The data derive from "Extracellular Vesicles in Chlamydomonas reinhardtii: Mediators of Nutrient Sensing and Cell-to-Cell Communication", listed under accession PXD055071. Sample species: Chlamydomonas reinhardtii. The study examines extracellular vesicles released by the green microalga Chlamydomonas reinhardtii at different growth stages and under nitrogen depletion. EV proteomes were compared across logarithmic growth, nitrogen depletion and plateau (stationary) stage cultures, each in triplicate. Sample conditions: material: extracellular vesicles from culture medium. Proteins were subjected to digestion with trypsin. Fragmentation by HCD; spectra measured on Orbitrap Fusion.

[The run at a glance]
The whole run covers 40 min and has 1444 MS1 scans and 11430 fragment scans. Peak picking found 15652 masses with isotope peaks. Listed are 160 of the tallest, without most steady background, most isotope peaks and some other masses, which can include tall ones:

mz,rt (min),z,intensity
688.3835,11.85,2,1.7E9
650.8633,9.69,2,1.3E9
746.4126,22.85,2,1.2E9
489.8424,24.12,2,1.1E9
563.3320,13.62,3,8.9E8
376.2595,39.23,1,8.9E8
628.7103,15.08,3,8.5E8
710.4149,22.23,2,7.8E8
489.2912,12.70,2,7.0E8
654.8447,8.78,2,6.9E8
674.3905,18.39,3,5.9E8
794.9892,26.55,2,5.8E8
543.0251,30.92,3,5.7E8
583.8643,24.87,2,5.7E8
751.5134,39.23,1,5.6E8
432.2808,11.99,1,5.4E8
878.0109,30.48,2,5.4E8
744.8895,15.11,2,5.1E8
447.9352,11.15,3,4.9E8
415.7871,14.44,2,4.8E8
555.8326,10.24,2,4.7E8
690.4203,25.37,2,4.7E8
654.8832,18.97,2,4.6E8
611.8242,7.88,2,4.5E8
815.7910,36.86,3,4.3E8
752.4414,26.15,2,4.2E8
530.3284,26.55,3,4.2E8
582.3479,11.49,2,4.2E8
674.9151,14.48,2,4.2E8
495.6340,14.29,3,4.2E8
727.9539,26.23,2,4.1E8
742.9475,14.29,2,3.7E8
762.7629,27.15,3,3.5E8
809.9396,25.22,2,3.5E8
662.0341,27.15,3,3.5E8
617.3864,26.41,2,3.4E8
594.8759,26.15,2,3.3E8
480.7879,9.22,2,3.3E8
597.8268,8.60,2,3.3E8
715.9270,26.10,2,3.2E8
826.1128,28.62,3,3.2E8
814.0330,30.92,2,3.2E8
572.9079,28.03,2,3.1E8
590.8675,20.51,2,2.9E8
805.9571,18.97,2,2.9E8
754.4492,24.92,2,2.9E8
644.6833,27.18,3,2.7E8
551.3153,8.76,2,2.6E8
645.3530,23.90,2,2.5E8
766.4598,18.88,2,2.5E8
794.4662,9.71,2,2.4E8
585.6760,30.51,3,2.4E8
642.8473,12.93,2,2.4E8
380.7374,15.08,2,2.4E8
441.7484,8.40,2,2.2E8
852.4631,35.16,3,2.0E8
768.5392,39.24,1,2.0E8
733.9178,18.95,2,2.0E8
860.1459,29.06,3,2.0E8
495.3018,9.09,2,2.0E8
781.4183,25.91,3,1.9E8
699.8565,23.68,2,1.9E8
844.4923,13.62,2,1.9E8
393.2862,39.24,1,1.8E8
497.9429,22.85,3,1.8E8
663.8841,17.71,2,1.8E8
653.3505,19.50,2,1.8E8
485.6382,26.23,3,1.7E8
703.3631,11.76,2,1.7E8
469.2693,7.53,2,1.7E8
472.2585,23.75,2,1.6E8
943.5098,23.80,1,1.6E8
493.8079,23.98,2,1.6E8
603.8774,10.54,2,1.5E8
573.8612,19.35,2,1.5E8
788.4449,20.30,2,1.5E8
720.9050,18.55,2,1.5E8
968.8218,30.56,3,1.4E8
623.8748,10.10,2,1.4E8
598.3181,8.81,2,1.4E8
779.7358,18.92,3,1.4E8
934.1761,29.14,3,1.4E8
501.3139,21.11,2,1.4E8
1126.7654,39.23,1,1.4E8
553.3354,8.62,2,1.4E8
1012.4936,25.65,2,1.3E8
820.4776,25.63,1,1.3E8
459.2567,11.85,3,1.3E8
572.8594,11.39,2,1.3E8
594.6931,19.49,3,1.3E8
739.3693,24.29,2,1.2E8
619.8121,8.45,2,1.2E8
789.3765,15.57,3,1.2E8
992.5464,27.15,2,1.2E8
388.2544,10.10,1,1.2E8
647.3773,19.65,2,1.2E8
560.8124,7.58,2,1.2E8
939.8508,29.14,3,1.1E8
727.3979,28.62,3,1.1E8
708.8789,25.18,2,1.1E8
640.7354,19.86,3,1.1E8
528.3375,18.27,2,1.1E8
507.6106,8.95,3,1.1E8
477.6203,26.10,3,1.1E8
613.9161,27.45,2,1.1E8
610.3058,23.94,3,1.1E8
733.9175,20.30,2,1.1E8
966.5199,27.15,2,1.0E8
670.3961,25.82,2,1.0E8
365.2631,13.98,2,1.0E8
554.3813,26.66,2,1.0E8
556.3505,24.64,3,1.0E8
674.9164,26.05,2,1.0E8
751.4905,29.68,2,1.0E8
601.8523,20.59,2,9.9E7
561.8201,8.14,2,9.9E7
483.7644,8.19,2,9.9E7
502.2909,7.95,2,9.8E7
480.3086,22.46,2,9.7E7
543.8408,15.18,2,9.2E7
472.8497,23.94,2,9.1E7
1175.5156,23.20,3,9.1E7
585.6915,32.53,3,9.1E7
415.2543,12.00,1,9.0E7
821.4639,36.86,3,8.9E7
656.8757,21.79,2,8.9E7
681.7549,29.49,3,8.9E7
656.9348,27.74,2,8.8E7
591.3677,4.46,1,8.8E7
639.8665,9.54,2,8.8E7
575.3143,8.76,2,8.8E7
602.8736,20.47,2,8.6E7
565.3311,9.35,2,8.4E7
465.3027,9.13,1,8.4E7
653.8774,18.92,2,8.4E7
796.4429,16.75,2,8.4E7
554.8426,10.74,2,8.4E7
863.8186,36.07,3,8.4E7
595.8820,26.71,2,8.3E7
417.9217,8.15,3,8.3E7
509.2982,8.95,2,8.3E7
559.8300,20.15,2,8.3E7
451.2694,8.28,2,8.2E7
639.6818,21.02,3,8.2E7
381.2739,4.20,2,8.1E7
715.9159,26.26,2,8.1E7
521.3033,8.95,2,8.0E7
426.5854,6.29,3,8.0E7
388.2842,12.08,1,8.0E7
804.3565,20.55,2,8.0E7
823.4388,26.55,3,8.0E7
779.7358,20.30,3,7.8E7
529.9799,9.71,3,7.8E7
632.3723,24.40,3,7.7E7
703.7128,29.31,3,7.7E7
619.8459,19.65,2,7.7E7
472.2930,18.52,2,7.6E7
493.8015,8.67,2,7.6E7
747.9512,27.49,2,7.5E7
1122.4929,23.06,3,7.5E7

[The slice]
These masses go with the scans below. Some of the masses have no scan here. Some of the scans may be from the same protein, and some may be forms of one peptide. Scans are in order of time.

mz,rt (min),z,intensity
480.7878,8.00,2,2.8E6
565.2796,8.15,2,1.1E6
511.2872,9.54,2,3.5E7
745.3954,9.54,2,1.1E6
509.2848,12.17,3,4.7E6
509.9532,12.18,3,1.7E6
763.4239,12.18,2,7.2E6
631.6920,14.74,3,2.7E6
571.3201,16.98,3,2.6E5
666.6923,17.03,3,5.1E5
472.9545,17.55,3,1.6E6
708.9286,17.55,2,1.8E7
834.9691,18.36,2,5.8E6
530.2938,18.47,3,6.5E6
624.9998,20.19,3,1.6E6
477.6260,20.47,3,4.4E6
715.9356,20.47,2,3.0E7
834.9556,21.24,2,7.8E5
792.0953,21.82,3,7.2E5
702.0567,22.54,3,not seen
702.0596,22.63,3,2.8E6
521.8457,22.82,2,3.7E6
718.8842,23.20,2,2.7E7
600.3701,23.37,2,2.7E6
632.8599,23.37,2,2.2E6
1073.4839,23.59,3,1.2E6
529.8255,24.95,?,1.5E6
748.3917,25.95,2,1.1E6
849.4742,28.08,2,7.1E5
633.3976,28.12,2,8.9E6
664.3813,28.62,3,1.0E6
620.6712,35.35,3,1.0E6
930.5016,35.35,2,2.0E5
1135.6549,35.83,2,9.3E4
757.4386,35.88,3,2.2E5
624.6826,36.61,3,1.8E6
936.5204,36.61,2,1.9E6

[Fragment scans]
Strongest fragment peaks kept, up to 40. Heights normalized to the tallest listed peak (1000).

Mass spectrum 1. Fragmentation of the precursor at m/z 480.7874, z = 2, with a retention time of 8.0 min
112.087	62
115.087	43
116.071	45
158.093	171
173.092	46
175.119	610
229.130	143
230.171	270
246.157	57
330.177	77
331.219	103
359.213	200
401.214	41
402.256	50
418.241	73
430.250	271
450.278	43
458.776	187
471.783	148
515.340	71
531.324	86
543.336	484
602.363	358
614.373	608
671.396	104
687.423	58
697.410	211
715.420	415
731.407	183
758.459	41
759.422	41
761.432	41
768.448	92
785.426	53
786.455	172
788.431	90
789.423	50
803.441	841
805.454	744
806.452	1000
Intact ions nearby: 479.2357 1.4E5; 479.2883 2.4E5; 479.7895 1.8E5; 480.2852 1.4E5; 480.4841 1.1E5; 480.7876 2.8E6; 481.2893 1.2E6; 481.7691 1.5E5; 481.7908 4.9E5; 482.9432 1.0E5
Top hit: (+229.16)-EAIATAR
Match confidence: 95%
Identified fragments: 112.087 -> immonium R-17, 158.093 -> y1-17, 173.092 -> internal AT, 175.119 -> y1, 229.130 -> y2-17, 230.171 -> tag ion, 246.157 -> y2, 330.177 -> y3-17, 331.219 -> a1, 359.213 -> b1, 401.214 -> y4-17, 402.256 -> a2, 418.241 -> y4, 430.250 -> b2, 471.783 -> p-18(2+), 515.340 -> a3, 531.324 -> y5, 543.336 -> b3, 602.363 -> y6, 614.373 -> b4, 687.423 -> a5, 697.410 -> b5-18, 715.420 -> b5, 758.459 -> a6, 768.448 -> b6-18, 786.455 -> b6

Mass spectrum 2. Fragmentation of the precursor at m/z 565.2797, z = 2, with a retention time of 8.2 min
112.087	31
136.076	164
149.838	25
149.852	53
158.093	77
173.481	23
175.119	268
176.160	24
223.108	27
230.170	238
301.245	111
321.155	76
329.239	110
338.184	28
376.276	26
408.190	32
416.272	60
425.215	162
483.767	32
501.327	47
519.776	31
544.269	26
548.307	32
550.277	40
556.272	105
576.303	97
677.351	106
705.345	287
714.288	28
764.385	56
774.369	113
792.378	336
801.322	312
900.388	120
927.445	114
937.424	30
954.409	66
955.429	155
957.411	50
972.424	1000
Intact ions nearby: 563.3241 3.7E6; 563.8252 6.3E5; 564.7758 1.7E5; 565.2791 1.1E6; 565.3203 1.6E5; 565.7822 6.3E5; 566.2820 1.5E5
Top hit: (+229.16)-VSC(+57.02)ESYR
Match confidence: 99%
Identified fragments: 112.087 -> immonium R-17, 136.076 -> immonium Y, 158.093 -> y1-17, 175.119 -> y1, 230.170 -> tag ion, 301.245 -> a1, 321.155 -> y2-17, 329.239 -> b1, 338.184 -> y2, 408.190 -> y3-17, 416.272 -> b2, 425.215 -> y3, 548.307 -> a3, 556.272 -> p-18(2+), 576.303 -> b3, 677.351 -> a4, 705.345 -> b4, 714.288 -> y5, 764.385 -> a5, 774.369 -> b5-18, 792.378 -> b5, 801.322 -> y6, 937.424 -> b6-18

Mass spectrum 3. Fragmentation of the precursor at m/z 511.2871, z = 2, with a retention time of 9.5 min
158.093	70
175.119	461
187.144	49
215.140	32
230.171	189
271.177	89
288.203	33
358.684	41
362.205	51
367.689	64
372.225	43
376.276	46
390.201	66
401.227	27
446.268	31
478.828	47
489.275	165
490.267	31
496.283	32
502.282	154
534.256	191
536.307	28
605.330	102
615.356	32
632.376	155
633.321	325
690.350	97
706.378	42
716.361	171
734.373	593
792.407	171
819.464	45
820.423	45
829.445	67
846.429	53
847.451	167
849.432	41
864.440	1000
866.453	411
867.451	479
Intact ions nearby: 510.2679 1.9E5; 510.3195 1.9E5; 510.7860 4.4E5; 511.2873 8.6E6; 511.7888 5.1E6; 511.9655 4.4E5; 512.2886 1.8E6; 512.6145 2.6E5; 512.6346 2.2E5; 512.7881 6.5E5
Top hit: (+229.16)-C(+57.02)GSVTIR
Match confidence: 99%
Identified fragments: 158.093 -> y1-17, 175.119 -> y1, 187.144 -> internal TI-28, 215.140 -> internal TI, 230.171 -> tag ion, 271.177 -> y2-17, 288.203 -> y2, 362.205 -> a1, 372.225 -> y3-17, 390.201 -> b1, 502.282 -> p-18(2+), 534.256 -> b3, 605.330 -> a4, 632.376 -> y6, 633.321 -> b4, 706.378 -> a5, 716.361 -> b5-18, 734.373 -> b5, 819.464 -> a6, 829.445 -> b6-18, 847.451 -> b6

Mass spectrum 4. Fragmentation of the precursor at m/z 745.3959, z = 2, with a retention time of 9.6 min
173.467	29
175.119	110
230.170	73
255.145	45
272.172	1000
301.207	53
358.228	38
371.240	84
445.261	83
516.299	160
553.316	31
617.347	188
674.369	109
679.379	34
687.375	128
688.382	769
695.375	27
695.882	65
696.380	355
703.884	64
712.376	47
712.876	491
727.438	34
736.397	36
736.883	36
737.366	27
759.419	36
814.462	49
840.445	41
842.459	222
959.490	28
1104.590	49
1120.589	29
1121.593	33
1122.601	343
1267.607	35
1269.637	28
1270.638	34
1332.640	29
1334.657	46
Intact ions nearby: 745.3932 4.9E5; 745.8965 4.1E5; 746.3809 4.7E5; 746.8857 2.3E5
Top hit: (+229.16)-DSVAVGGATSSGPR
Match confidence: 60%
Identified fragments: 175.119 -> y1, 230.170 -> tag ion, 255.145 -> y2-17, 272.172 -> y2, 736.397 -> p-18(2+), 736.883 -> p-17(2+), 959.490 -> y11

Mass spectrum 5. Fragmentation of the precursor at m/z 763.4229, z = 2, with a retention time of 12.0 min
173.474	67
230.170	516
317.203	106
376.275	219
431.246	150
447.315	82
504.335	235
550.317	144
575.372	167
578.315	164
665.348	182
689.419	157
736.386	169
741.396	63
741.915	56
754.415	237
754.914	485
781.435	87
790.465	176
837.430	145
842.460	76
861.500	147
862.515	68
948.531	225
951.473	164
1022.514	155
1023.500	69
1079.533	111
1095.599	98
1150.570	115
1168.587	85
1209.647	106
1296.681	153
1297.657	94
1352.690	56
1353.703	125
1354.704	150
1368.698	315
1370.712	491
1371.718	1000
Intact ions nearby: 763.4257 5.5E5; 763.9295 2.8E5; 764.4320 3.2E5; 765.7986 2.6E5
Top hit: (+229.16)-SNFSATNAGAK(+229.16)
Match confidence: 99%
Identified fragments: 230.170 -> tag ion, 317.203 -> b1, 376.275 -> y1, 431.246 -> b2, 447.315 -> y2, 504.335 -> y3, 550.317 -> a3, 575.372 -> y4, 578.315 -> b3, 665.348 -> b4, 689.419 -> y5, 736.386 -> b5, 754.415 -> p-18(2+), 754.914 -> p-17(2+), 790.465 -> y6, 837.430 -> b6, 861.500 -> y7, 948.531 -> y8, 951.473 -> b7, 1022.514 -> b8, 1079.533 -> b9, 1095.599 -> y9, 1150.570 -> b10, 1209.647 -> y10

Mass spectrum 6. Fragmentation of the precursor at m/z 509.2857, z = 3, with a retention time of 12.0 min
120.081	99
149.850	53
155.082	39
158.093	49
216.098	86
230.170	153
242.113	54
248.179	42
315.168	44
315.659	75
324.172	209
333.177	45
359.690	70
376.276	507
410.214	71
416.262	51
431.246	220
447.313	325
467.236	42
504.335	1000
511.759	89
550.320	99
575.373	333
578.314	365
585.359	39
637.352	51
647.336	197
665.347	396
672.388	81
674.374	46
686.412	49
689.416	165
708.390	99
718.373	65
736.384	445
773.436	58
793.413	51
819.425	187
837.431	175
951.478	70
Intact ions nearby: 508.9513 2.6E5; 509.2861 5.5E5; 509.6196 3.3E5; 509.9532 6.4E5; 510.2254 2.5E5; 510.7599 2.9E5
Same neutral mass as scan 5, at another charge and at about the same time. Shared peaks include that scan's b5, b6, b7, y1, y2, y3, y4 and y5.
Top hit: (+229.16)-SNFSATNAGAK(+229.16)
Match confidence: 99%
Identified fragments: 120.081 -> immonium F, 216.098 -> internal TN, 230.170 -> tag ion, 376.276 -> y1, 431.246 -> b2, 447.313 -> y2, 504.335 -> y3, 550.320 -> a3, 575.373 -> y4, 578.314 -> b3, 637.352 -> a4, 647.336 -> b4-18, 665.347 -> b4, 672.388 -> y5-17, 689.416 -> y5, 708.390 -> a5, 718.373 -> b5-18, 736.384 -> b5, 773.436 -> y6-17, 819.425 -> b6-18, 837.431 -> b6, 951.478 -> b7

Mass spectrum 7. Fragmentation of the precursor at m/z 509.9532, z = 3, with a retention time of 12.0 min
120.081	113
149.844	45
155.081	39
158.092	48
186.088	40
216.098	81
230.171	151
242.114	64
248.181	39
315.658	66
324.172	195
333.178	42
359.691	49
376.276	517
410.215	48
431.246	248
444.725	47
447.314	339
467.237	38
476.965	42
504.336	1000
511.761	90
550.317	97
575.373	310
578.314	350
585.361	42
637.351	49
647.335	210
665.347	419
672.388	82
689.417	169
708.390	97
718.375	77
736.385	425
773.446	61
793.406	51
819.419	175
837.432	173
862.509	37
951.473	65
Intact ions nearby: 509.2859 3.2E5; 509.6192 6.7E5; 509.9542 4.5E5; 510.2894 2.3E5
Top hit: (+229.16)-SNFSATNAGAK(+229.16) isolated at M+2
Match confidence: 99%
Identified fragments: 120.081 -> immonium F, 158.092 -> internal NA-28, 186.088 -> internal NA, 216.098 -> internal TN, 230.171 -> tag ion, 376.276 -> y1, 431.246 -> b2, 447.314 -> y2, 504.336 -> y3, 550.317 -> a3, 575.373 -> y4, 578.314 -> b3, 637.351 -> a4, 647.335 -> b4-18, 665.347 -> b4, 672.388 -> y5-17, 689.417 -> y5, 708.390 -> a5, 718.375 -> b5-18, 736.385 -> b5, 819.419 -> b6-18, 837.432 -> b6, 951.473 -> b7

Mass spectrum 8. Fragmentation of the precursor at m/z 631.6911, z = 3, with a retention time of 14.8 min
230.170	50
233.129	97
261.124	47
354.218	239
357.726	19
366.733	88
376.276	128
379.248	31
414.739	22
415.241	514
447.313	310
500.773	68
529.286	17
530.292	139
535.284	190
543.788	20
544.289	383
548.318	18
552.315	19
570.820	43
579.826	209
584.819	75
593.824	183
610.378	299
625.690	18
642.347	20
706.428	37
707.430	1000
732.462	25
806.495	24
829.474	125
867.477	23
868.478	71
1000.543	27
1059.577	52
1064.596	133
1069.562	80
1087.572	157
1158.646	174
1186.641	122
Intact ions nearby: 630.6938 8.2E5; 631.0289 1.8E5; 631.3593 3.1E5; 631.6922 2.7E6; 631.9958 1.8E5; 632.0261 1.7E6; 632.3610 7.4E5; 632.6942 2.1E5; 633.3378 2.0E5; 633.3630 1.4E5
Top hit: (+229.16)-RGALSN(+0.98)GGGSVPYAK(+229.16)
Match confidence: 99%
Identified fragments: 230.170 -> tag ion, 233.129 -> internal PY-28, 261.124 -> internal PY, 354.218 -> y4(2+), 357.726 -> b5(2+), 376.276 -> y1, 415.241 -> b6(2+), 447.313 -> y2, 500.773 -> b9(2+), 535.284 -> b10-18(2+), 544.289 -> b10(2+), 584.819 -> b11-18(2+), 593.824 -> b11(2+), 610.378 -> y3, 625.690 -> p-18(3+), 642.347 -> b12(2+), 707.430 -> y4, 806.495 -> y5, 829.474 -> b6, 868.478 -> b7-18, 1000.543 -> b9, 1059.577 -> a10, 1064.596 -> y9, 1069.562 -> b10-18, 1087.572 -> b10, 1158.646 -> a11, 1186.641 -> b11

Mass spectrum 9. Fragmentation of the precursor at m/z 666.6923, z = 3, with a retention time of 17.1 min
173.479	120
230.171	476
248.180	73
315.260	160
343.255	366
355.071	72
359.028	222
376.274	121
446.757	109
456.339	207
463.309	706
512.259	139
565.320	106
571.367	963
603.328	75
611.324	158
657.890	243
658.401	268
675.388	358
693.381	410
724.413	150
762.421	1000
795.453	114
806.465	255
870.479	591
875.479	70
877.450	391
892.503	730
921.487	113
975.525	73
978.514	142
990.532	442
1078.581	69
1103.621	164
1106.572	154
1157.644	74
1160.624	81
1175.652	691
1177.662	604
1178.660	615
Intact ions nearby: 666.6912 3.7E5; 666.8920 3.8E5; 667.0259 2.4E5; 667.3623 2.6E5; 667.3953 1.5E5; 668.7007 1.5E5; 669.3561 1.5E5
Top hit: (+229.16)-YATQLN(+0.98)GQPALVAHER
Match confidence: 95%
Identified fragments: 230.171 -> tag ion, 446.757 -> y8(2+), 512.259 -> y4, 565.320 -> b3, 611.324 -> y5, 693.381 -> b4, 724.413 -> y6, 795.453 -> y7, 806.465 -> b5, 875.479 -> y8-17, 892.503 -> y8, 921.487 -> b6, 978.514 -> b7, 1078.581 -> a8, 1106.572 -> b8

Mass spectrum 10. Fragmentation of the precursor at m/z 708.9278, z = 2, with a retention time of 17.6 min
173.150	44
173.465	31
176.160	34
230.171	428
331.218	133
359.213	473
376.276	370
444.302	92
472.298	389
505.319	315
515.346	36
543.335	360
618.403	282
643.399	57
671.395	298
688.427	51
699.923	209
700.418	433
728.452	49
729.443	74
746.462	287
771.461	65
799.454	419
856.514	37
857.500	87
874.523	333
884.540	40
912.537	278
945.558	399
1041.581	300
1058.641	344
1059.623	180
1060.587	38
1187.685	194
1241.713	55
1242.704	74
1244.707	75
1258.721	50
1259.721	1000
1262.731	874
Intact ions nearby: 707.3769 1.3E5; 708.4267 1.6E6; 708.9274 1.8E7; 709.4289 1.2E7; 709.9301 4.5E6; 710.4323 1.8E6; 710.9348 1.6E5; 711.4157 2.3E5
Top hit: (+229.16)-ELAQQIEK(+229.16)
Match confidence: 99%
Identified fragments: 230.171 -> tag ion, 331.218 -> a1, 359.213 -> b1, 376.276 -> y1, 444.302 -> a2, 472.298 -> b2, 505.319 -> y2, 543.335 -> b3, 618.403 -> y3, 643.399 -> a4, 671.395 -> b4, 699.923 -> p-18(2+), 700.418 -> p-17(2+), 728.452 -> y4-18, 729.443 -> y4-17, 746.462 -> y4, 771.461 -> a5, 799.454 -> b5, 856.514 -> y5-18, 857.500 -> y5-17, 874.523 -> y5, 884.540 -> a6, 912.537 -> b6, 945.558 -> y6, 1041.581 -> b7, 1058.641 -> y7

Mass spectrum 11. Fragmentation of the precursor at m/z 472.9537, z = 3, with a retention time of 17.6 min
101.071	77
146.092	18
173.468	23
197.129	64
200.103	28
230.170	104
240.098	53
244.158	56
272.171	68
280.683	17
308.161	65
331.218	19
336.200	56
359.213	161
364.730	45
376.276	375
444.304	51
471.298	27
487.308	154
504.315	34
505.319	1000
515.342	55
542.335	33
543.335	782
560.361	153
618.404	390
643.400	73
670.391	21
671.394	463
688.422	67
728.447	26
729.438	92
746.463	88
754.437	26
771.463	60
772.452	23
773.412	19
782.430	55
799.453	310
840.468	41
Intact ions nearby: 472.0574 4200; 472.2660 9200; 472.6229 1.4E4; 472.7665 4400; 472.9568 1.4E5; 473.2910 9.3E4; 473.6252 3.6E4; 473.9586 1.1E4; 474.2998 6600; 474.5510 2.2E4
The same neutral mass as scan 10, in a different charge state and at about the same time. Recurring here: scan 10's b1, b3, b4, b5, y1, y2, y3 and y4.
Top hit: (+229.16)-ELAQQIEK(+229.16)
Match confidence: 99%
Identified fragments: 101.071 -> immonium Q, 200.103 -> internal AQ, 230.170 -> tag ion, 244.158 -> y2-18(2+), 331.218 -> a1, 359.213 -> b1, 364.730 -> y4-18(2+), 376.276 -> y1, 444.304 -> a2, 487.308 -> y2-18, 505.319 -> y2, 515.342 -> a3, 543.335 -> b3, 618.404 -> y3, 643.400 -> a4, 671.394 -> b4, 728.447 -> y4-18, 729.438 -> y4-17, 746.463 -> y4, 771.463 -> a5, 782.430 -> b5-17, 799.453 -> b5

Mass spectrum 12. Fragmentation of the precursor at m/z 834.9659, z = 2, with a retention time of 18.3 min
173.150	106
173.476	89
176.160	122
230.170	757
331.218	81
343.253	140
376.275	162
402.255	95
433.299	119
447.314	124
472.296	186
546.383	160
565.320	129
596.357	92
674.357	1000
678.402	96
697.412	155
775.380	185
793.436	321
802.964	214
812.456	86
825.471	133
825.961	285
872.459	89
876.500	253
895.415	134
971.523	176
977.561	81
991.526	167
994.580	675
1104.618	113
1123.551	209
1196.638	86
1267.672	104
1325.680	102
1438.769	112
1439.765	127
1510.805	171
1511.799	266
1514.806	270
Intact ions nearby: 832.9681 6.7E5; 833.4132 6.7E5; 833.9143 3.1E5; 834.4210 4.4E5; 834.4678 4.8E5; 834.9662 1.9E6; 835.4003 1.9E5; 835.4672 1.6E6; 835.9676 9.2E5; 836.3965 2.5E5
Top hit: (+229.16)-TAYLDSQDVAK(+229.16)
Match confidence: 99%
Identified fragments: 230.170 -> tag ion, 331.218 -> b1, 376.275 -> y1, 402.255 -> b2, 447.314 -> y2, 546.383 -> y3, 565.320 -> b3, 678.402 -> b4, 793.436 -> b5, 825.961 -> p-18(2+), 876.500 -> y6, 991.526 -> y7, 1104.618 -> y8, 1123.551 -> b8, 1267.672 -> y9

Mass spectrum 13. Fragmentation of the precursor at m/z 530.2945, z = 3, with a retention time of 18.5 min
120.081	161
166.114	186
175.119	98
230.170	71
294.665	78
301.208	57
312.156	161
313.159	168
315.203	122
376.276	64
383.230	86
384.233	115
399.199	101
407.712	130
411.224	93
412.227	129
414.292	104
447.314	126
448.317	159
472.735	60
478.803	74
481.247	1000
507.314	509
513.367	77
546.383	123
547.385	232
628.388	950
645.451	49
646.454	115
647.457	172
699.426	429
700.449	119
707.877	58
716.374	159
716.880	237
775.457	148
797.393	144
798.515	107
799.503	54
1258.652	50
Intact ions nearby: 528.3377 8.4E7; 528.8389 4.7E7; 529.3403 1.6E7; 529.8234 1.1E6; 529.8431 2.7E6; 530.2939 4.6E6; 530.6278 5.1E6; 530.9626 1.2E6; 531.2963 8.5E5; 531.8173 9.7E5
Top hit: (+229.16)-ALVDFPEQERR
Match confidence: 99%
Identified fragments: 120.081 -> immonium F, 166.114 -> y2(2+), 175.119 -> y1, 230.170 -> tag ion, 294.665 -> y4(2+), 301.208 -> b1, 399.199 -> y6-17(2+), 407.712 -> y6(2+), 414.292 -> b2, 472.735 -> y7-17(2+), 481.247 -> y7(2+), 628.388 -> b4, 707.877 -> b10(2+), 775.457 -> b5, 797.393 -> y6-17, 1258.652 -> b9

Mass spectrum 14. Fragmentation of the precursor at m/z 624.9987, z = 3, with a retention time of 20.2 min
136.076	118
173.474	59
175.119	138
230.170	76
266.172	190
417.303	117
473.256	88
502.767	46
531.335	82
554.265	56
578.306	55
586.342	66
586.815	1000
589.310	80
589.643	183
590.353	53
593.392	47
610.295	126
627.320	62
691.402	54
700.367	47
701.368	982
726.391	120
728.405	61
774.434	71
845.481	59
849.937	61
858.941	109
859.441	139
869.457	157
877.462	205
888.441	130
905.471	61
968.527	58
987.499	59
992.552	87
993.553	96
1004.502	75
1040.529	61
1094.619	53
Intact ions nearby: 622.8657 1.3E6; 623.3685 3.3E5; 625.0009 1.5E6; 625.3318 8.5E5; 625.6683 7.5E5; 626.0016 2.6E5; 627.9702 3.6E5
Top hit: (+229.16)-GGELDPAVC(+57.02)VDSLRR
Match confidence: 99%
Identified fragments: 175.119 -> y1, 230.170 -> tag ion, 266.172 -> y4(2+), 473.256 -> b3, 502.767 -> y8(2+), 531.335 -> y4, 578.306 -> y10-17(2+), 586.342 -> b4, 586.815 -> y10(2+), 701.368 -> b5, 728.405 -> y6-17, 849.937 -> b14(2+), 869.457 -> b7, 888.441 -> y7-17, 905.471 -> y7, 968.527 -> b8, 987.499 -> y8-17

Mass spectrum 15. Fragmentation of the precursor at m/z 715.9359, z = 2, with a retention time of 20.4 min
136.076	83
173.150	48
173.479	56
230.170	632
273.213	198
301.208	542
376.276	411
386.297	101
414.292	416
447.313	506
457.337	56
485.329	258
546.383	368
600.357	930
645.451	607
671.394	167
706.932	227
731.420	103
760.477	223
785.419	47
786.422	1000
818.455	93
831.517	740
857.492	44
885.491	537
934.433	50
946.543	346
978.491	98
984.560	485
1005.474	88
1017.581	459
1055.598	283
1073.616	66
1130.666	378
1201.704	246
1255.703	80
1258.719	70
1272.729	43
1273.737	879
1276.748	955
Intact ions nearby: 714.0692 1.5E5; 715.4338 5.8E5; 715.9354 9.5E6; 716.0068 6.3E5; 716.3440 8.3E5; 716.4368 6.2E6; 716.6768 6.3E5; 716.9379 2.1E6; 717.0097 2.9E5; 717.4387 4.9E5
Top hit: (+229.16)-ALADADVVAK(+229.16)
Match confidence: 99%
Identified fragments: 230.170 -> tag ion, 273.213 -> a1, 301.208 -> b1, 376.276 -> y1, 386.297 -> a2, 414.292 -> b2, 447.313 -> y2, 457.337 -> a3, 485.329 -> b3, 546.383 -> y3, 600.357 -> b4, 645.451 -> y4, 671.394 -> b5, 706.932 -> p-18(2+), 760.477 -> y5, 786.422 -> b6, 831.517 -> y6, 857.492 -> a7, 885.491 -> b7, 946.543 -> y7, 984.560 -> b8, 1017.581 -> y8, 1055.598 -> b9, 1130.666 -> y9

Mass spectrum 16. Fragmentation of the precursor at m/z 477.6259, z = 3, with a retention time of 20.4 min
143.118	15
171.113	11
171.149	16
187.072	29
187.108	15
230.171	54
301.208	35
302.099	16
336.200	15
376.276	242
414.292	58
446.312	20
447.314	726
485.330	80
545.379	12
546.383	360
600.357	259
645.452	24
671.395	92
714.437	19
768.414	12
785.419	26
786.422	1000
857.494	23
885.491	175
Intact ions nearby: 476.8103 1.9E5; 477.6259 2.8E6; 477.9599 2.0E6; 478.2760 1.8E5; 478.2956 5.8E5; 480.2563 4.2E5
Same neutral mass as scan 15, at another charge and at about the same time. Shared peaks include that scan's b4, b5, b6, b7, y1, y2, y3 and y4.
Top hit: (+229.16)-ALADADVVAK(+229.16)
Match confidence: 99%
Identified fragments: 143.118 -> internal VA-28, 171.113 -> internal VA, 187.072 -> internal AD, 230.171 -> tag ion, 301.208 -> b1, 302.099 -> internal DAD, 376.276 -> y1, 414.292 -> b2, 447.314 -> y2, 485.330 -> b3, 546.383 -> y3, 600.357 -> b4, 645.452 -> y4, 671.395 -> b5, 768.414 -> b6-18, 786.422 -> b6, 857.494 -> a7, 885.491 -> b7

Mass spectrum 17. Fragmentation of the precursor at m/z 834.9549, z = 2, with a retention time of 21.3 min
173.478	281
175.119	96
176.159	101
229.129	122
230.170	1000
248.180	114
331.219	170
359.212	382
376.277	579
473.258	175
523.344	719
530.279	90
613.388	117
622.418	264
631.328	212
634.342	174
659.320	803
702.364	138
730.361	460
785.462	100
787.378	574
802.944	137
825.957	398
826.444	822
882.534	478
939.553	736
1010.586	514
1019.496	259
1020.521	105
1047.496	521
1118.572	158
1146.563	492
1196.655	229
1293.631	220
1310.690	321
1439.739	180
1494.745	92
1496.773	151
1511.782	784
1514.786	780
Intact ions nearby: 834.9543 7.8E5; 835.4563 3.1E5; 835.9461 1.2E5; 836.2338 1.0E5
Top hit: (+229.16)-ENGEAGPYVFK(+229.16)
Match confidence: 99%
Identified fragments: 230.170 -> tag ion, 331.219 -> a1, 359.212 -> b1, 376.277 -> y1, 473.258 -> b2, 523.344 -> y2, 530.279 -> b3, 622.418 -> y3, 631.328 -> a4, 659.320 -> b4, 702.364 -> a5, 730.361 -> b5, 787.378 -> b6, 825.957 -> p-18(2+), 826.444 -> p-17(2+), 882.534 -> y5, 939.553 -> y6, 1010.586 -> y7, 1019.496 -> a8, 1047.496 -> b8, 1118.572 -> a9, 1146.563 -> b9, 1196.655 -> y9, 1293.631 -> b10, 1310.690 -> y10

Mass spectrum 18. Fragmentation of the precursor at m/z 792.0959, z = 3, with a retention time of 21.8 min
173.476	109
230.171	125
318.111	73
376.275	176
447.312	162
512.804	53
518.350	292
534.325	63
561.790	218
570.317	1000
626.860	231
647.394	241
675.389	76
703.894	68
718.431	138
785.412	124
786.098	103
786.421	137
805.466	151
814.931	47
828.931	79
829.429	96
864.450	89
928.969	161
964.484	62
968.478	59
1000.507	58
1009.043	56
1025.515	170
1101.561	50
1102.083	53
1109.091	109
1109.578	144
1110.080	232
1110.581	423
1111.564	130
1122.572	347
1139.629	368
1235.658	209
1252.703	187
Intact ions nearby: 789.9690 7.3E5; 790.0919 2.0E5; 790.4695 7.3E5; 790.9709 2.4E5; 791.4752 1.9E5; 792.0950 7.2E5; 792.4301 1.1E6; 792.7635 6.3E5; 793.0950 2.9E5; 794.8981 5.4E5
Top hit: (+229.16)-EVRPALEDLPGM(+31.99)SAEAAK(+229.16)
Match confidence: 90%
Identified fragments: 230.171 -> tag ion, 318.111 -> internal PGM(+31.99), 376.275 -> y1, 447.312 -> y2, 512.804 -> b7(2+), 518.350 -> y3, 561.790 -> y9(2+), 570.317 -> b8(2+), 626.860 -> b9(2+), 647.394 -> y4, 675.389 -> b10(2+), 703.894 -> b11(2+), 718.431 -> y5, 785.412 -> b12(2+), 786.098 -> p-18(3+), 786.421 -> p-17(3+), 805.466 -> y6, 828.931 -> b13(2+), 829.429 -> b13(2+) isotope, 864.450 -> b14(2+), 928.969 -> b15(2+), 964.484 -> b16(2+), 968.478 -> y7, 1025.515 -> y8, 1122.572 -> y9, 1139.629 -> b8, 1235.658 -> y10, 1252.703 -> b9

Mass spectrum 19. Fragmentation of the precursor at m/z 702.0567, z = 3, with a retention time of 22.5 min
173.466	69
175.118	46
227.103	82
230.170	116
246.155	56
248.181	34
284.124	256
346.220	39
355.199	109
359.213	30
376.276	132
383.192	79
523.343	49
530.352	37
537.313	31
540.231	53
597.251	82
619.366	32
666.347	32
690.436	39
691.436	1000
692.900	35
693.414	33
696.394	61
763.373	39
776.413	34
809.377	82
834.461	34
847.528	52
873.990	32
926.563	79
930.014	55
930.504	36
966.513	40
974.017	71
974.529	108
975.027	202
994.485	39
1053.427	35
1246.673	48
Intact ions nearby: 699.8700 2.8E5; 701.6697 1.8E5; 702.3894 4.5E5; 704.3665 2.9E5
Top hit: (+229.16)-EFLSQC(+57.02)LAPK(+229.16)PEAR
Match confidence: 75%
Identified fragments: 175.118 -> y1, 230.170 -> tag ion, 246.155 -> y2, 359.213 -> b1, 619.366 -> b3, 834.461 -> b5, 926.563 -> y6, 930.014 -> b12(2+), 994.485 -> b6

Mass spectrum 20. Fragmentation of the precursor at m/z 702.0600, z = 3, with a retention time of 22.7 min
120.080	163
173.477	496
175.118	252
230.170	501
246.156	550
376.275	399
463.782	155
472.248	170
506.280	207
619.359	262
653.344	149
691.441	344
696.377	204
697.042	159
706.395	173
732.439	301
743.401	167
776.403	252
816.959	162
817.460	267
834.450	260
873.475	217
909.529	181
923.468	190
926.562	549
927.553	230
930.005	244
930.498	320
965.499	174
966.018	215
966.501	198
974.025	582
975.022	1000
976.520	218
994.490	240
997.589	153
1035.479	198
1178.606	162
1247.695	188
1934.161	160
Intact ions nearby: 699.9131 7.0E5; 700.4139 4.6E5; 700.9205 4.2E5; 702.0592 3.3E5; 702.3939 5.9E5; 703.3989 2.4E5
Top hit: (+229.16)-EFLSQC(+57.02)LAPK(+229.16)PEAR
Match confidence: 99%
Identified fragments: 120.080 -> immonium F, 175.118 -> y1, 230.170 -> tag ion, 246.156 -> y2, 463.782 -> y6(2+), 472.248 -> y4, 506.280 -> b2, 619.359 -> b3, 696.377 -> p-17(3+), 706.395 -> b4, 743.401 -> y11(2+), 816.959 -> b10(2+), 817.460 -> b10(2+) isotope, 834.450 -> b5, 873.475 -> y13(2+), 909.529 -> y6-17, 926.562 -> y6, 930.005 -> b12(2+), 994.490 -> b6, 997.589 -> y7, 1178.606 -> b8

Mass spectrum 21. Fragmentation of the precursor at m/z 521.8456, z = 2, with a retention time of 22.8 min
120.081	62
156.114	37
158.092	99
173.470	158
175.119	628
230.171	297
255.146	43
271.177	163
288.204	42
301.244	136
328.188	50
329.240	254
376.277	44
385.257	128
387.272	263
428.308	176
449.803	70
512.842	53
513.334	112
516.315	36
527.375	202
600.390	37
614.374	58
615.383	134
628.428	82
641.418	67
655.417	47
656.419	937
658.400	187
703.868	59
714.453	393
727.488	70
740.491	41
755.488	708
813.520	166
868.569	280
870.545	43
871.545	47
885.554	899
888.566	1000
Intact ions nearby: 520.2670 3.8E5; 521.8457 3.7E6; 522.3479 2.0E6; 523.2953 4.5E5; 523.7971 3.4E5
Top hit: (+229.16)-VVVEVLR
Match confidence: 90%
Identified fragments: 158.092 -> y1-17, 175.119 -> y1, 230.171 -> tag ion, 271.177 -> y2-17, 288.204 -> y2, 301.244 -> a1, 328.188 -> internal VVE, 329.240 -> b1, 387.272 -> y3, 428.308 -> b2, 512.842 -> p-18(2+), 513.334 -> p-17(2+), 516.315 -> y4, 527.375 -> b3, 615.383 -> y5, 628.428 -> a4, 656.419 -> b4, 714.453 -> y6, 755.488 -> b5, 868.569 -> b6

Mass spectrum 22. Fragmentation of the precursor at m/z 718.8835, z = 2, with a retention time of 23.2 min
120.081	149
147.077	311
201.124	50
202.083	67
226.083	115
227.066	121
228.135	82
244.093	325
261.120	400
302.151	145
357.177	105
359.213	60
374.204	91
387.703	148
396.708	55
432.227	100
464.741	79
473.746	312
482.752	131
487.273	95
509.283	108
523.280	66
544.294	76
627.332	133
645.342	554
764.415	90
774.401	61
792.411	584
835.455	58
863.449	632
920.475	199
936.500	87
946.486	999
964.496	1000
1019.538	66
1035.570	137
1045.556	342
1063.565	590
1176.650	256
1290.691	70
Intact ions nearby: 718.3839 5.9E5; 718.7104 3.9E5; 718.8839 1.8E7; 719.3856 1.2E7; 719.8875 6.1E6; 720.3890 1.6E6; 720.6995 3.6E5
Top hit: (+229.16)-EQGTFATVLNQ
Match confidence: 99%
Identified fragments: 120.081 -> immonium F, 147.077 -> y1, 201.124 -> internal TV, 228.135 -> internal LN, 244.093 -> y2-17, 261.120 -> y2, 357.177 -> y3-17, 359.213 -> b1, 374.204 -> y3, 487.273 -> b2, 544.294 -> b3, 627.332 -> b4-18, 645.342 -> b4, 764.415 -> a5, 774.401 -> b5-18, 792.411 -> b5, 835.455 -> a6, 863.449 -> b6, 936.500 -> a7, 946.486 -> b7-18, 964.496 -> b7, 1035.570 -> a8, 1045.556 -> b8-18, 1063.565 -> b8, 1176.650 -> b9, 1290.691 -> b10

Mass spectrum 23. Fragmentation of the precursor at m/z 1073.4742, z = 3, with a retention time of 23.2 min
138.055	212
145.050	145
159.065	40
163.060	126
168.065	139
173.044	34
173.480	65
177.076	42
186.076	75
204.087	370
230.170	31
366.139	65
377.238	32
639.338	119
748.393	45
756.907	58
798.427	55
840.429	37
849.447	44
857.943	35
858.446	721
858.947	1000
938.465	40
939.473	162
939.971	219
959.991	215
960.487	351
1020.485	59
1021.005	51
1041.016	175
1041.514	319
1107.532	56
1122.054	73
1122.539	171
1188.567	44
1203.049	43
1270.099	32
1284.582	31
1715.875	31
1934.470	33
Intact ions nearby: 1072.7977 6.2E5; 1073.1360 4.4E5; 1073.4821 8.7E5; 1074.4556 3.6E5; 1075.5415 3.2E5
Top hit: none found

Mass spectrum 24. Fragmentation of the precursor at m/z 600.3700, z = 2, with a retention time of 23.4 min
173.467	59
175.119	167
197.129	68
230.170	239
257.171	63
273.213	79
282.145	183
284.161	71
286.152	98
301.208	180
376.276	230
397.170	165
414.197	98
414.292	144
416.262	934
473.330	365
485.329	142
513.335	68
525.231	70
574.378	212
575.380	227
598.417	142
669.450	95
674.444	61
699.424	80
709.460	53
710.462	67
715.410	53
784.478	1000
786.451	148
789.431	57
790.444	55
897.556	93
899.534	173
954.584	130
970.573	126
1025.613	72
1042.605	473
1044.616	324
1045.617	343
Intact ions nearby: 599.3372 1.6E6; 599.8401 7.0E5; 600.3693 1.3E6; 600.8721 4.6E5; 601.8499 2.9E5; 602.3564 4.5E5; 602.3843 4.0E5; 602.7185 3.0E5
Top hit: (+229.16)-AIALADIGAR
Match confidence: 99%
Identified fragments: 175.119 -> y1, 230.170 -> tag ion, 273.213 -> a1, 286.152 -> y3-17, 301.208 -> b1, 414.292 -> b2, 416.262 -> y4, 485.329 -> b3, 598.417 -> b4, 669.450 -> b5, 715.410 -> y7, 784.478 -> b6, 786.451 -> y8, 897.556 -> b7, 899.534 -> y9, 954.584 -> b8, 1025.613 -> b9

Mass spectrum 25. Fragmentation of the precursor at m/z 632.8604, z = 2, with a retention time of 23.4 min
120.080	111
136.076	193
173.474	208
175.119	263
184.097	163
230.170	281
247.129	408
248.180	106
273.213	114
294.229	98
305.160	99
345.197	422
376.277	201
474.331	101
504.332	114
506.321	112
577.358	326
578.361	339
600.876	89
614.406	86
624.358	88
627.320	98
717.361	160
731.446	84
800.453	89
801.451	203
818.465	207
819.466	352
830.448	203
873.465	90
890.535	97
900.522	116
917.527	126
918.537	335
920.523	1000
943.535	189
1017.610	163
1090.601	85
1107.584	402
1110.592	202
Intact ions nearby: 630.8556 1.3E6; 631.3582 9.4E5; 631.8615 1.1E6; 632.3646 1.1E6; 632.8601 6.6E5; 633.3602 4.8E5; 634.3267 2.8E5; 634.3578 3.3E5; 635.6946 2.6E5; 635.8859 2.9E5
Top hit: (+229.16)-DPSTSLLFR
Match confidence: 98%
Identified fragments: 120.080 -> immonium F, 175.119 -> y1, 230.170 -> tag ion, 305.160 -> y2-17, 345.197 -> b1, 717.361 -> b5, 830.448 -> b6, 920.523 -> y8, 943.535 -> b7, 1090.601 -> b8

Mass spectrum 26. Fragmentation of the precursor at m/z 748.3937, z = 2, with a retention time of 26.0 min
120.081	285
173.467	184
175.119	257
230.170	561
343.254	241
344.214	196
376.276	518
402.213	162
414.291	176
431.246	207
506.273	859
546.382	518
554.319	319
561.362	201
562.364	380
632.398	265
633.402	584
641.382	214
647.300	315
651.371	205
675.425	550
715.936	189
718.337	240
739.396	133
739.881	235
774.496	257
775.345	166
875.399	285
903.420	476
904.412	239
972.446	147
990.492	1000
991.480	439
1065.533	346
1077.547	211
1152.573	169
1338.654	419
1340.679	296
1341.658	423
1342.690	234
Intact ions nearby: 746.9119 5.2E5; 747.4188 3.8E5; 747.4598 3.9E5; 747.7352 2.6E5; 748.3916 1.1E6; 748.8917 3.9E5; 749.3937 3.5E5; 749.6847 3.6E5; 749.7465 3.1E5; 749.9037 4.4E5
Top hit: (+229.16)-NSPLFSDSPFR
Match confidence: 99%
Identified fragments: 120.081 -> immonium F, 175.119 -> y1, 230.170 -> tag ion, 344.214 -> b1, 402.213 -> y3-17, 431.246 -> b2, 506.273 -> y4, 641.382 -> b4, 647.300 -> internal PLFSDS, 739.396 -> p-18(2+), 739.881 -> p-17(2+), 1065.533 -> y9, 1077.547 -> b8, 1152.573 -> y10

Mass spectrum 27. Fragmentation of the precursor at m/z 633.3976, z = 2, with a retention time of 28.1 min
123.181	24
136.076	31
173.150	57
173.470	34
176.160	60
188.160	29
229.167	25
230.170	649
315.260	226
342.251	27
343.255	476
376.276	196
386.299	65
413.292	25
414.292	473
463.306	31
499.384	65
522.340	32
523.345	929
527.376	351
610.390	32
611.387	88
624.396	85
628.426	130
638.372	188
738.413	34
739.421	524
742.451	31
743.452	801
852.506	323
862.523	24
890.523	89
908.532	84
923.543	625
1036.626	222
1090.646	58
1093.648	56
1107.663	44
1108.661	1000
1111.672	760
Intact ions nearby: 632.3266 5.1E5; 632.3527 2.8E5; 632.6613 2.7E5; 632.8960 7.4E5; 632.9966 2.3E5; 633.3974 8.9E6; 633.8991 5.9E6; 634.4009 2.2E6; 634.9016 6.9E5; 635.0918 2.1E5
Top hit: (+229.16)-LAITDFK(+229.16)
Match confidence: 99%
Identified fragments: 230.170 -> tag ion, 315.260 -> a1, 343.255 -> b1, 376.276 -> y1, 386.299 -> a2, 414.292 -> b2, 499.384 -> a3, 523.345 -> y2, 527.376 -> b3, 624.396 -> p-18(2+), 628.426 -> b4, 638.372 -> y3, 739.421 -> y4, 743.452 -> b5, 852.506 -> y5, 862.523 -> a6, 890.523 -> b6, 923.543 -> y6

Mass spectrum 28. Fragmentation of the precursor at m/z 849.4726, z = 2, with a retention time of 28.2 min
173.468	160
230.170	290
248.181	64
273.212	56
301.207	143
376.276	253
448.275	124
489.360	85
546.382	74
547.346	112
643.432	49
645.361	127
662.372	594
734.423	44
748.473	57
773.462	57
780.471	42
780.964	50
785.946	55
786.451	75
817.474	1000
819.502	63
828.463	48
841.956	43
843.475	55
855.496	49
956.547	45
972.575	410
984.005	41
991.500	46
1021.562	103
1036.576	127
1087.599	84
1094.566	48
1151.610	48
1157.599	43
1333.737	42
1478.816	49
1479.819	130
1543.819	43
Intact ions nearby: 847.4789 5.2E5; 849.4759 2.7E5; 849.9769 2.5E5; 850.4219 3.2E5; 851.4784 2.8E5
Top hit: (+229.16)-AFVDPTMM(+15.99)ALK(+229.16)
Match confidence: 80%
Other contenders: (+229.16)-AFVDPTM(+15.99)MALK(+229.16) - 15%
These differ only in where the modification sits.
Identified fragments (top candidate): 230.170 -> tag ion, 273.212 -> a1, 301.207 -> b1, 376.276 -> y1, 448.275 -> b2, 489.360 -> y2, 547.346 -> b3, 643.432 -> y4-64, 662.372 -> b4, 817.474 -> p-64(2+), 972.575 -> y7-64, 991.500 -> b7, 1036.576 -> y7, 1087.599 -> y8-64, 1151.610 -> y8, 1333.737 -> y10-64

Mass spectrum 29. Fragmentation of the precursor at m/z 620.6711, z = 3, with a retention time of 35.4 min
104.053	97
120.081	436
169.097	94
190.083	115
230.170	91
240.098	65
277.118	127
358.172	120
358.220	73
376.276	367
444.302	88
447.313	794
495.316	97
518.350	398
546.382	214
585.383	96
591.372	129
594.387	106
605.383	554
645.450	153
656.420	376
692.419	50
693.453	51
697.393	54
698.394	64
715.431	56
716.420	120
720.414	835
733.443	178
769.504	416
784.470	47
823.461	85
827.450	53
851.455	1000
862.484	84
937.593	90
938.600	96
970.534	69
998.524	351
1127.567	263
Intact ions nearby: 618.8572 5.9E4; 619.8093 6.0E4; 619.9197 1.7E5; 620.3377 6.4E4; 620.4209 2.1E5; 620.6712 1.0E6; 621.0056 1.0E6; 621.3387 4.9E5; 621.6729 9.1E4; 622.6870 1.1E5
Top hit: (+229.16)-TLFEMFEQSAAK(+229.16)
Match confidence: 99%
Identified fragments: 104.053 -> immonium M, 120.081 -> immonium F, 230.170 -> tag ion, 277.118 -> internal FE, 358.172 -> internal QSAA, 358.220 -> y5-18(2+), 376.276 -> y1, 444.302 -> b2, 447.313 -> y2, 518.350 -> y3, 591.372 -> b3, 605.383 -> y4, 692.419 -> a4, 715.431 -> y5-18, 716.420 -> y5-17, 720.414 -> b4, 733.443 -> y5, 823.461 -> a5, 851.455 -> b5, 862.484 -> y6, 970.534 -> a6, 998.524 -> b6, 1127.567 -> b7

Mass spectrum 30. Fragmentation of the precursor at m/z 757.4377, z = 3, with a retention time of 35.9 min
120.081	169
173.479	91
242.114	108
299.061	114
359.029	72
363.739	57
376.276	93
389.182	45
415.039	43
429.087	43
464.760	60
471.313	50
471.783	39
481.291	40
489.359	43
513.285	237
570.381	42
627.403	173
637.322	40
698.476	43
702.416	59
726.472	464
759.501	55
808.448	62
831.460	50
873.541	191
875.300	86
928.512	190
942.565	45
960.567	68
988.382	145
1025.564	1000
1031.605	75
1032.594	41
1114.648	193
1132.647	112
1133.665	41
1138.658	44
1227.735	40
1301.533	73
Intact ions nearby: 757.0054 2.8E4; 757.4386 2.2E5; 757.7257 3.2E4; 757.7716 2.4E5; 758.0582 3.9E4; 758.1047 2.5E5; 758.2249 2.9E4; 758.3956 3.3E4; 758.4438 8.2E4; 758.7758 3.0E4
Top hit: (+229.16)-LQVGVFSATLPPEALEITR
Match confidence: 99%
Identified fragments: 120.081 -> immonium F, 464.760 -> y8(2+), 471.313 -> b2, 513.285 -> y9(2+), 570.381 -> b3, 627.403 -> b4, 637.322 -> internal PPEALE, 698.476 -> a5, 702.416 -> y6, 726.472 -> b5, 831.460 -> y7, 873.541 -> b6, 928.512 -> y8, 942.565 -> b7-18, 960.567 -> b7, 1025.564 -> y9, 1031.605 -> b8, 1114.648 -> b9-18, 1132.647 -> b9, 1138.658 -> y10, 1227.735 -> b10-18

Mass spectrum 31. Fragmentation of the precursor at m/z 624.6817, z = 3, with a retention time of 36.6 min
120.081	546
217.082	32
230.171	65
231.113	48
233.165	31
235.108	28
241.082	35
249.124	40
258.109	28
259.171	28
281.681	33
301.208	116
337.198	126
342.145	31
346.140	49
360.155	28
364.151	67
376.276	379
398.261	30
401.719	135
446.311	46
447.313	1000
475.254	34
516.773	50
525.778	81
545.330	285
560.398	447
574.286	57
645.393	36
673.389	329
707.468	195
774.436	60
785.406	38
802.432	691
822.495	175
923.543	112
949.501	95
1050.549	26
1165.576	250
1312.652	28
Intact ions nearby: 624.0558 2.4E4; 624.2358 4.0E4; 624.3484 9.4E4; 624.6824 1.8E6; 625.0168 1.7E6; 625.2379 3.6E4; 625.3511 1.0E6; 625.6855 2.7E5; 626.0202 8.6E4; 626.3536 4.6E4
Top hit: (+229.16)-APFQEFTDFLAK(+229.16)
Match confidence: 99%
Identified fragments: 120.081 -> immonium F, 217.082 -> internal TD, 230.171 -> tag ion, 231.113 -> internal FT-18, 249.124 -> internal FT, 258.109 -> internal QE, 301.208 -> b1, 346.140 -> internal FTD-18, 364.151 -> internal FTD, 376.276 -> y1, 398.261 -> b2, 447.313 -> y2, 545.330 -> b3, 560.398 -> y3, 645.393 -> a4, 673.389 -> b4, 707.468 -> y4, 774.436 -> a5, 785.406 -> b5-17, 802.432 -> b5, 822.495 -> y5, 923.543 -> y6, 949.501 -> b6, 1050.549 -> b7, 1165.576 -> b8, 1312.652 -> b9

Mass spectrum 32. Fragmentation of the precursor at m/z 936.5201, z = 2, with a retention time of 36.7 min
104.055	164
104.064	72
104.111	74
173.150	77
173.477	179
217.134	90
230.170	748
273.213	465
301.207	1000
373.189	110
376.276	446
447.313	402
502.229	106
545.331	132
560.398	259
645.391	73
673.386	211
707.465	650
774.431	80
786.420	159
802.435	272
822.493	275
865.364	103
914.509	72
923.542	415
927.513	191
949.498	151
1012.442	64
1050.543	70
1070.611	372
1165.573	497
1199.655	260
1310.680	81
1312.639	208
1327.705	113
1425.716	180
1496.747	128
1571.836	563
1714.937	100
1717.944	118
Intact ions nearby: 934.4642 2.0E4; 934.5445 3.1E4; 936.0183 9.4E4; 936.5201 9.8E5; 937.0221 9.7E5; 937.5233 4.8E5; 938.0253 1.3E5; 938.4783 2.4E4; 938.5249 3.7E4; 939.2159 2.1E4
The same neutral mass as scan 31, in a different charge state and at about the same time. Recurring here: scan 31's b8, b9, y1, y2, y3, y4, y5 and y6.
Top hit: (+229.16)-APFQEFTDFLAK(+229.16)
Match confidence: 99%
Identified fragments: 230.170 -> tag ion, 273.213 -> a1, 301.207 -> b1, 373.189 -> internal PFQ, 376.276 -> y1, 447.313 -> y2, 502.229 -> internal PFQE, 545.331 -> b3, 560.398 -> y3, 645.391 -> a4, 673.386 -> b4, 707.465 -> y4, 774.431 -> a5, 786.420 -> y11(2+), 802.435 -> b5, 822.493 -> y5, 923.542 -> y6, 927.513 -> p-18(2+), 949.498 -> b6, 1050.543 -> b7, 1070.611 -> y7, 1165.573 -> b8, 1199.655 -> y8, 1310.680 -> y9-17, 1312.639 -> b9, 1327.705 -> y9, 1425.716 -> b10, 1496.747 -> b11, 1571.836 -> y11

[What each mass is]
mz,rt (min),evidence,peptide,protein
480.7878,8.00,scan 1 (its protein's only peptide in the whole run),(+229.16)-EAIATAR,Uncharacterized protein (A8HQ77) (rests on one peptide)
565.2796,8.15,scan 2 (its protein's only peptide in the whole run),(+229.16)-VSC(+57.02)ESYR,Ppc2 (rests on one peptide)
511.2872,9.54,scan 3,(+229.16)-C(+57.02)GSVTIR,Small ribosomal subunit protein uS5 (A0A2K3E794)
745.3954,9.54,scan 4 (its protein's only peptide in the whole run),(+229.16)-DSVAVGGATSSGPR (uncertain),"TmcB/TmcC TPR repeats domain-containing protein (A0A2K3E4X8), if the peptide is right (rests on one peptide)"
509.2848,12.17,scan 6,(+229.16)-SNFSATNAGAK(+229.16),Flagellar associated protein (A0A2K3CXH6)
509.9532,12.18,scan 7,(+229.16)-SNFSATNAGAK(+229.16) isolated at M+2,Flagellar associated protein (A0A2K3CXH6)
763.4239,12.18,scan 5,(+229.16)-SNFSATNAGAK(+229.16),Flagellar associated protein (A0A2K3CXH6)
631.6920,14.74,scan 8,(+229.16)-RGALSN(+0.98)GGGSVPYAK(+229.16),Flagellar associated protein (A0A2K3CXH6)
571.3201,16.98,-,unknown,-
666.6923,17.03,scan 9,(+229.16)-YATQLN(+0.98)GQPALVAHER,Uncharacterized protein (A8IW48)
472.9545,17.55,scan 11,(+229.16)-ELAQQIEK(+229.16),RNA helicase (A0A2K3DQS2)
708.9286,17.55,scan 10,(+229.16)-ELAQQIEK(+229.16),RNA helicase (A0A2K3DQS2)
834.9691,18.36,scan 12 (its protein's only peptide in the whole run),(+229.16)-TAYLDSQDVAK(+229.16),NmrA-like domain-containing protein (A8JDK2) (rests on one peptide)
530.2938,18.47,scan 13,(+229.16)-ALVDFPEQERR,Large ribosomal subunit protein eL14 domain-containing protein (A8IQE3)
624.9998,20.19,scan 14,(+229.16)-GGELDPAVC(+57.02)VDSLRR,Flagellar associated protein (A0A2K3CXH6)
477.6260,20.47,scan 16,(+229.16)-ALADADVVAK(+229.16),Large ribosomal subunit protein eL14 domain-containing protein (A8IQE3)
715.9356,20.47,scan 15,(+229.16)-ALADADVVAK(+229.16),Large ribosomal subunit protein eL14 domain-containing protein (A8IQE3)
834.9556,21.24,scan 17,(+229.16)-ENGEAGPYVFK(+229.16),Long-chain-fatty-acid--CoA ligase (A0A2K3CZB8)
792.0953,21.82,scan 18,(+229.16)-EVRPALEDLPGM(+31.99)SAEAAK(+229.16),Flagellar associated protein (A0A2K3CXH6)
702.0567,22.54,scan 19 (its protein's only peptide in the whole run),(+229.16)-EFLSQC(+57.02)LAPK(+229.16)PEAR (uncertain),"Protein kinase domain-containing protein (A0A2K3CRL8), if the peptide is right (rests on one peptide)"
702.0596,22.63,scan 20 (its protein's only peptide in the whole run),(+229.16)-EFLSQC(+57.02)LAPK(+229.16)PEAR,Protein kinase domain-containing protein (A0A2K3CRL8) (rests on one peptide)
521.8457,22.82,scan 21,(+229.16)-VVVEVLR,Phospholipid-transporting ATPase (A0A2K3CT80)
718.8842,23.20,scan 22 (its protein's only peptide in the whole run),(+229.16)-EQGTFATVLNQ,Uncharacterized protein (A0A2K3DFG0) (rests on one peptide)
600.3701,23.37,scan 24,(+229.16)-AIALADIGAR,Uncharacterized protein (A8IW48)
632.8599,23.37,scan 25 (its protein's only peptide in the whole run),(+229.16)-DPSTSLLFR,RRM domain-containing protein (A0A2K3E780) (rests on one peptide)
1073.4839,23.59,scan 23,unknown,-
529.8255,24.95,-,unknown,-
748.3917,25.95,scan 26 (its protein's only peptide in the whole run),(+229.16)-NSPLFSDSPFR,Uncharacterized protein (A8J2Z3) (rests on one peptide)
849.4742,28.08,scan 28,(+229.16)-AFVDPTMM(+15.99)ALK(+229.16) (site uncertain),Flagellar associated protein (A0A2K3CXH6)
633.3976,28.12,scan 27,(+229.16)-LAITDFK(+229.16),Large ribosomal subunit protein eL14 domain-containing protein (A8IQE3)
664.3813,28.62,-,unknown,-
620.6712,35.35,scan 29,(+229.16)-TLFEMFEQSAAK(+229.16),Long-chain-fatty-acid--CoA ligase (A0A2K3CZB8)
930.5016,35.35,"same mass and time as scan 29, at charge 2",(+229.16)-TLFEMFEQSAAK(+229.16),Long-chain-fatty-acid--CoA ligase (A0A2K3CZB8)
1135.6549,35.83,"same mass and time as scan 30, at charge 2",(+229.16)-LQVGVFSATLPPEALEITR,RNA helicase (A0A2K3DQS2)
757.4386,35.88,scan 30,(+229.16)-LQVGVFSATLPPEALEITR,RNA helicase (A0A2K3DQS2)
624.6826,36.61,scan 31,(+229.16)-APFQEFTDFLAK(+229.16),Small ribosomal subunit protein uS5 (A0A2K3E794)
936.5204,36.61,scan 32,(+229.16)-APFQEFTDFLAK(+229.16),Small ribosomal subunit protein uS5 (A0A2K3E794)

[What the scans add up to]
- Scans 3, 31 and 32: 2 peptides of Small ribosomal subunit protein uS5 (CHLRE_01g039250v5, A0A2K3E794). These scans cover residues 186-192 and 262-273 of its 286 residues.
- Scans 5, 6, 7, 8, 14, 18 and 28: 5 peptides of Flagellar associated protein (CHLRE_14g614850v5, A0A2K3CXH6). These scans cover residues 278-292, 1625-1639, 1652-1662, 1668-1685 and 1698-1708 of its 2057 residues.
- Scans 9 and 24: 2 peptides of Uncharacterized protein (CHLRE_17g734516v5, A8IW48). These scans cover residues 262-277 and 301-310 of its 402 residues.
- Scans 10, 11 and 30: 2 peptides of RNA helicase (CHLRE_06g298650v5, A0A2K3DQS2). These scans cover residues 170-177 and 265-283 of its 464 residues.
- Scans 13, 15, 16 and 27: 3 peptides of Large ribosomal subunit protein eL14 domain-containing protein (CHLRE_17g701200v5, A8IQE3). These scans cover residues 36-46, 53-59 and 74-83 of its 137 residues.
- Scans 17 and 29: 2 peptides of Long-chain-fatty-acid--CoA ligase (CHLRE_13g566650v5, A0A2K3CZB8). These scans cover residues 46-57 and 71-81 of its 672 residues.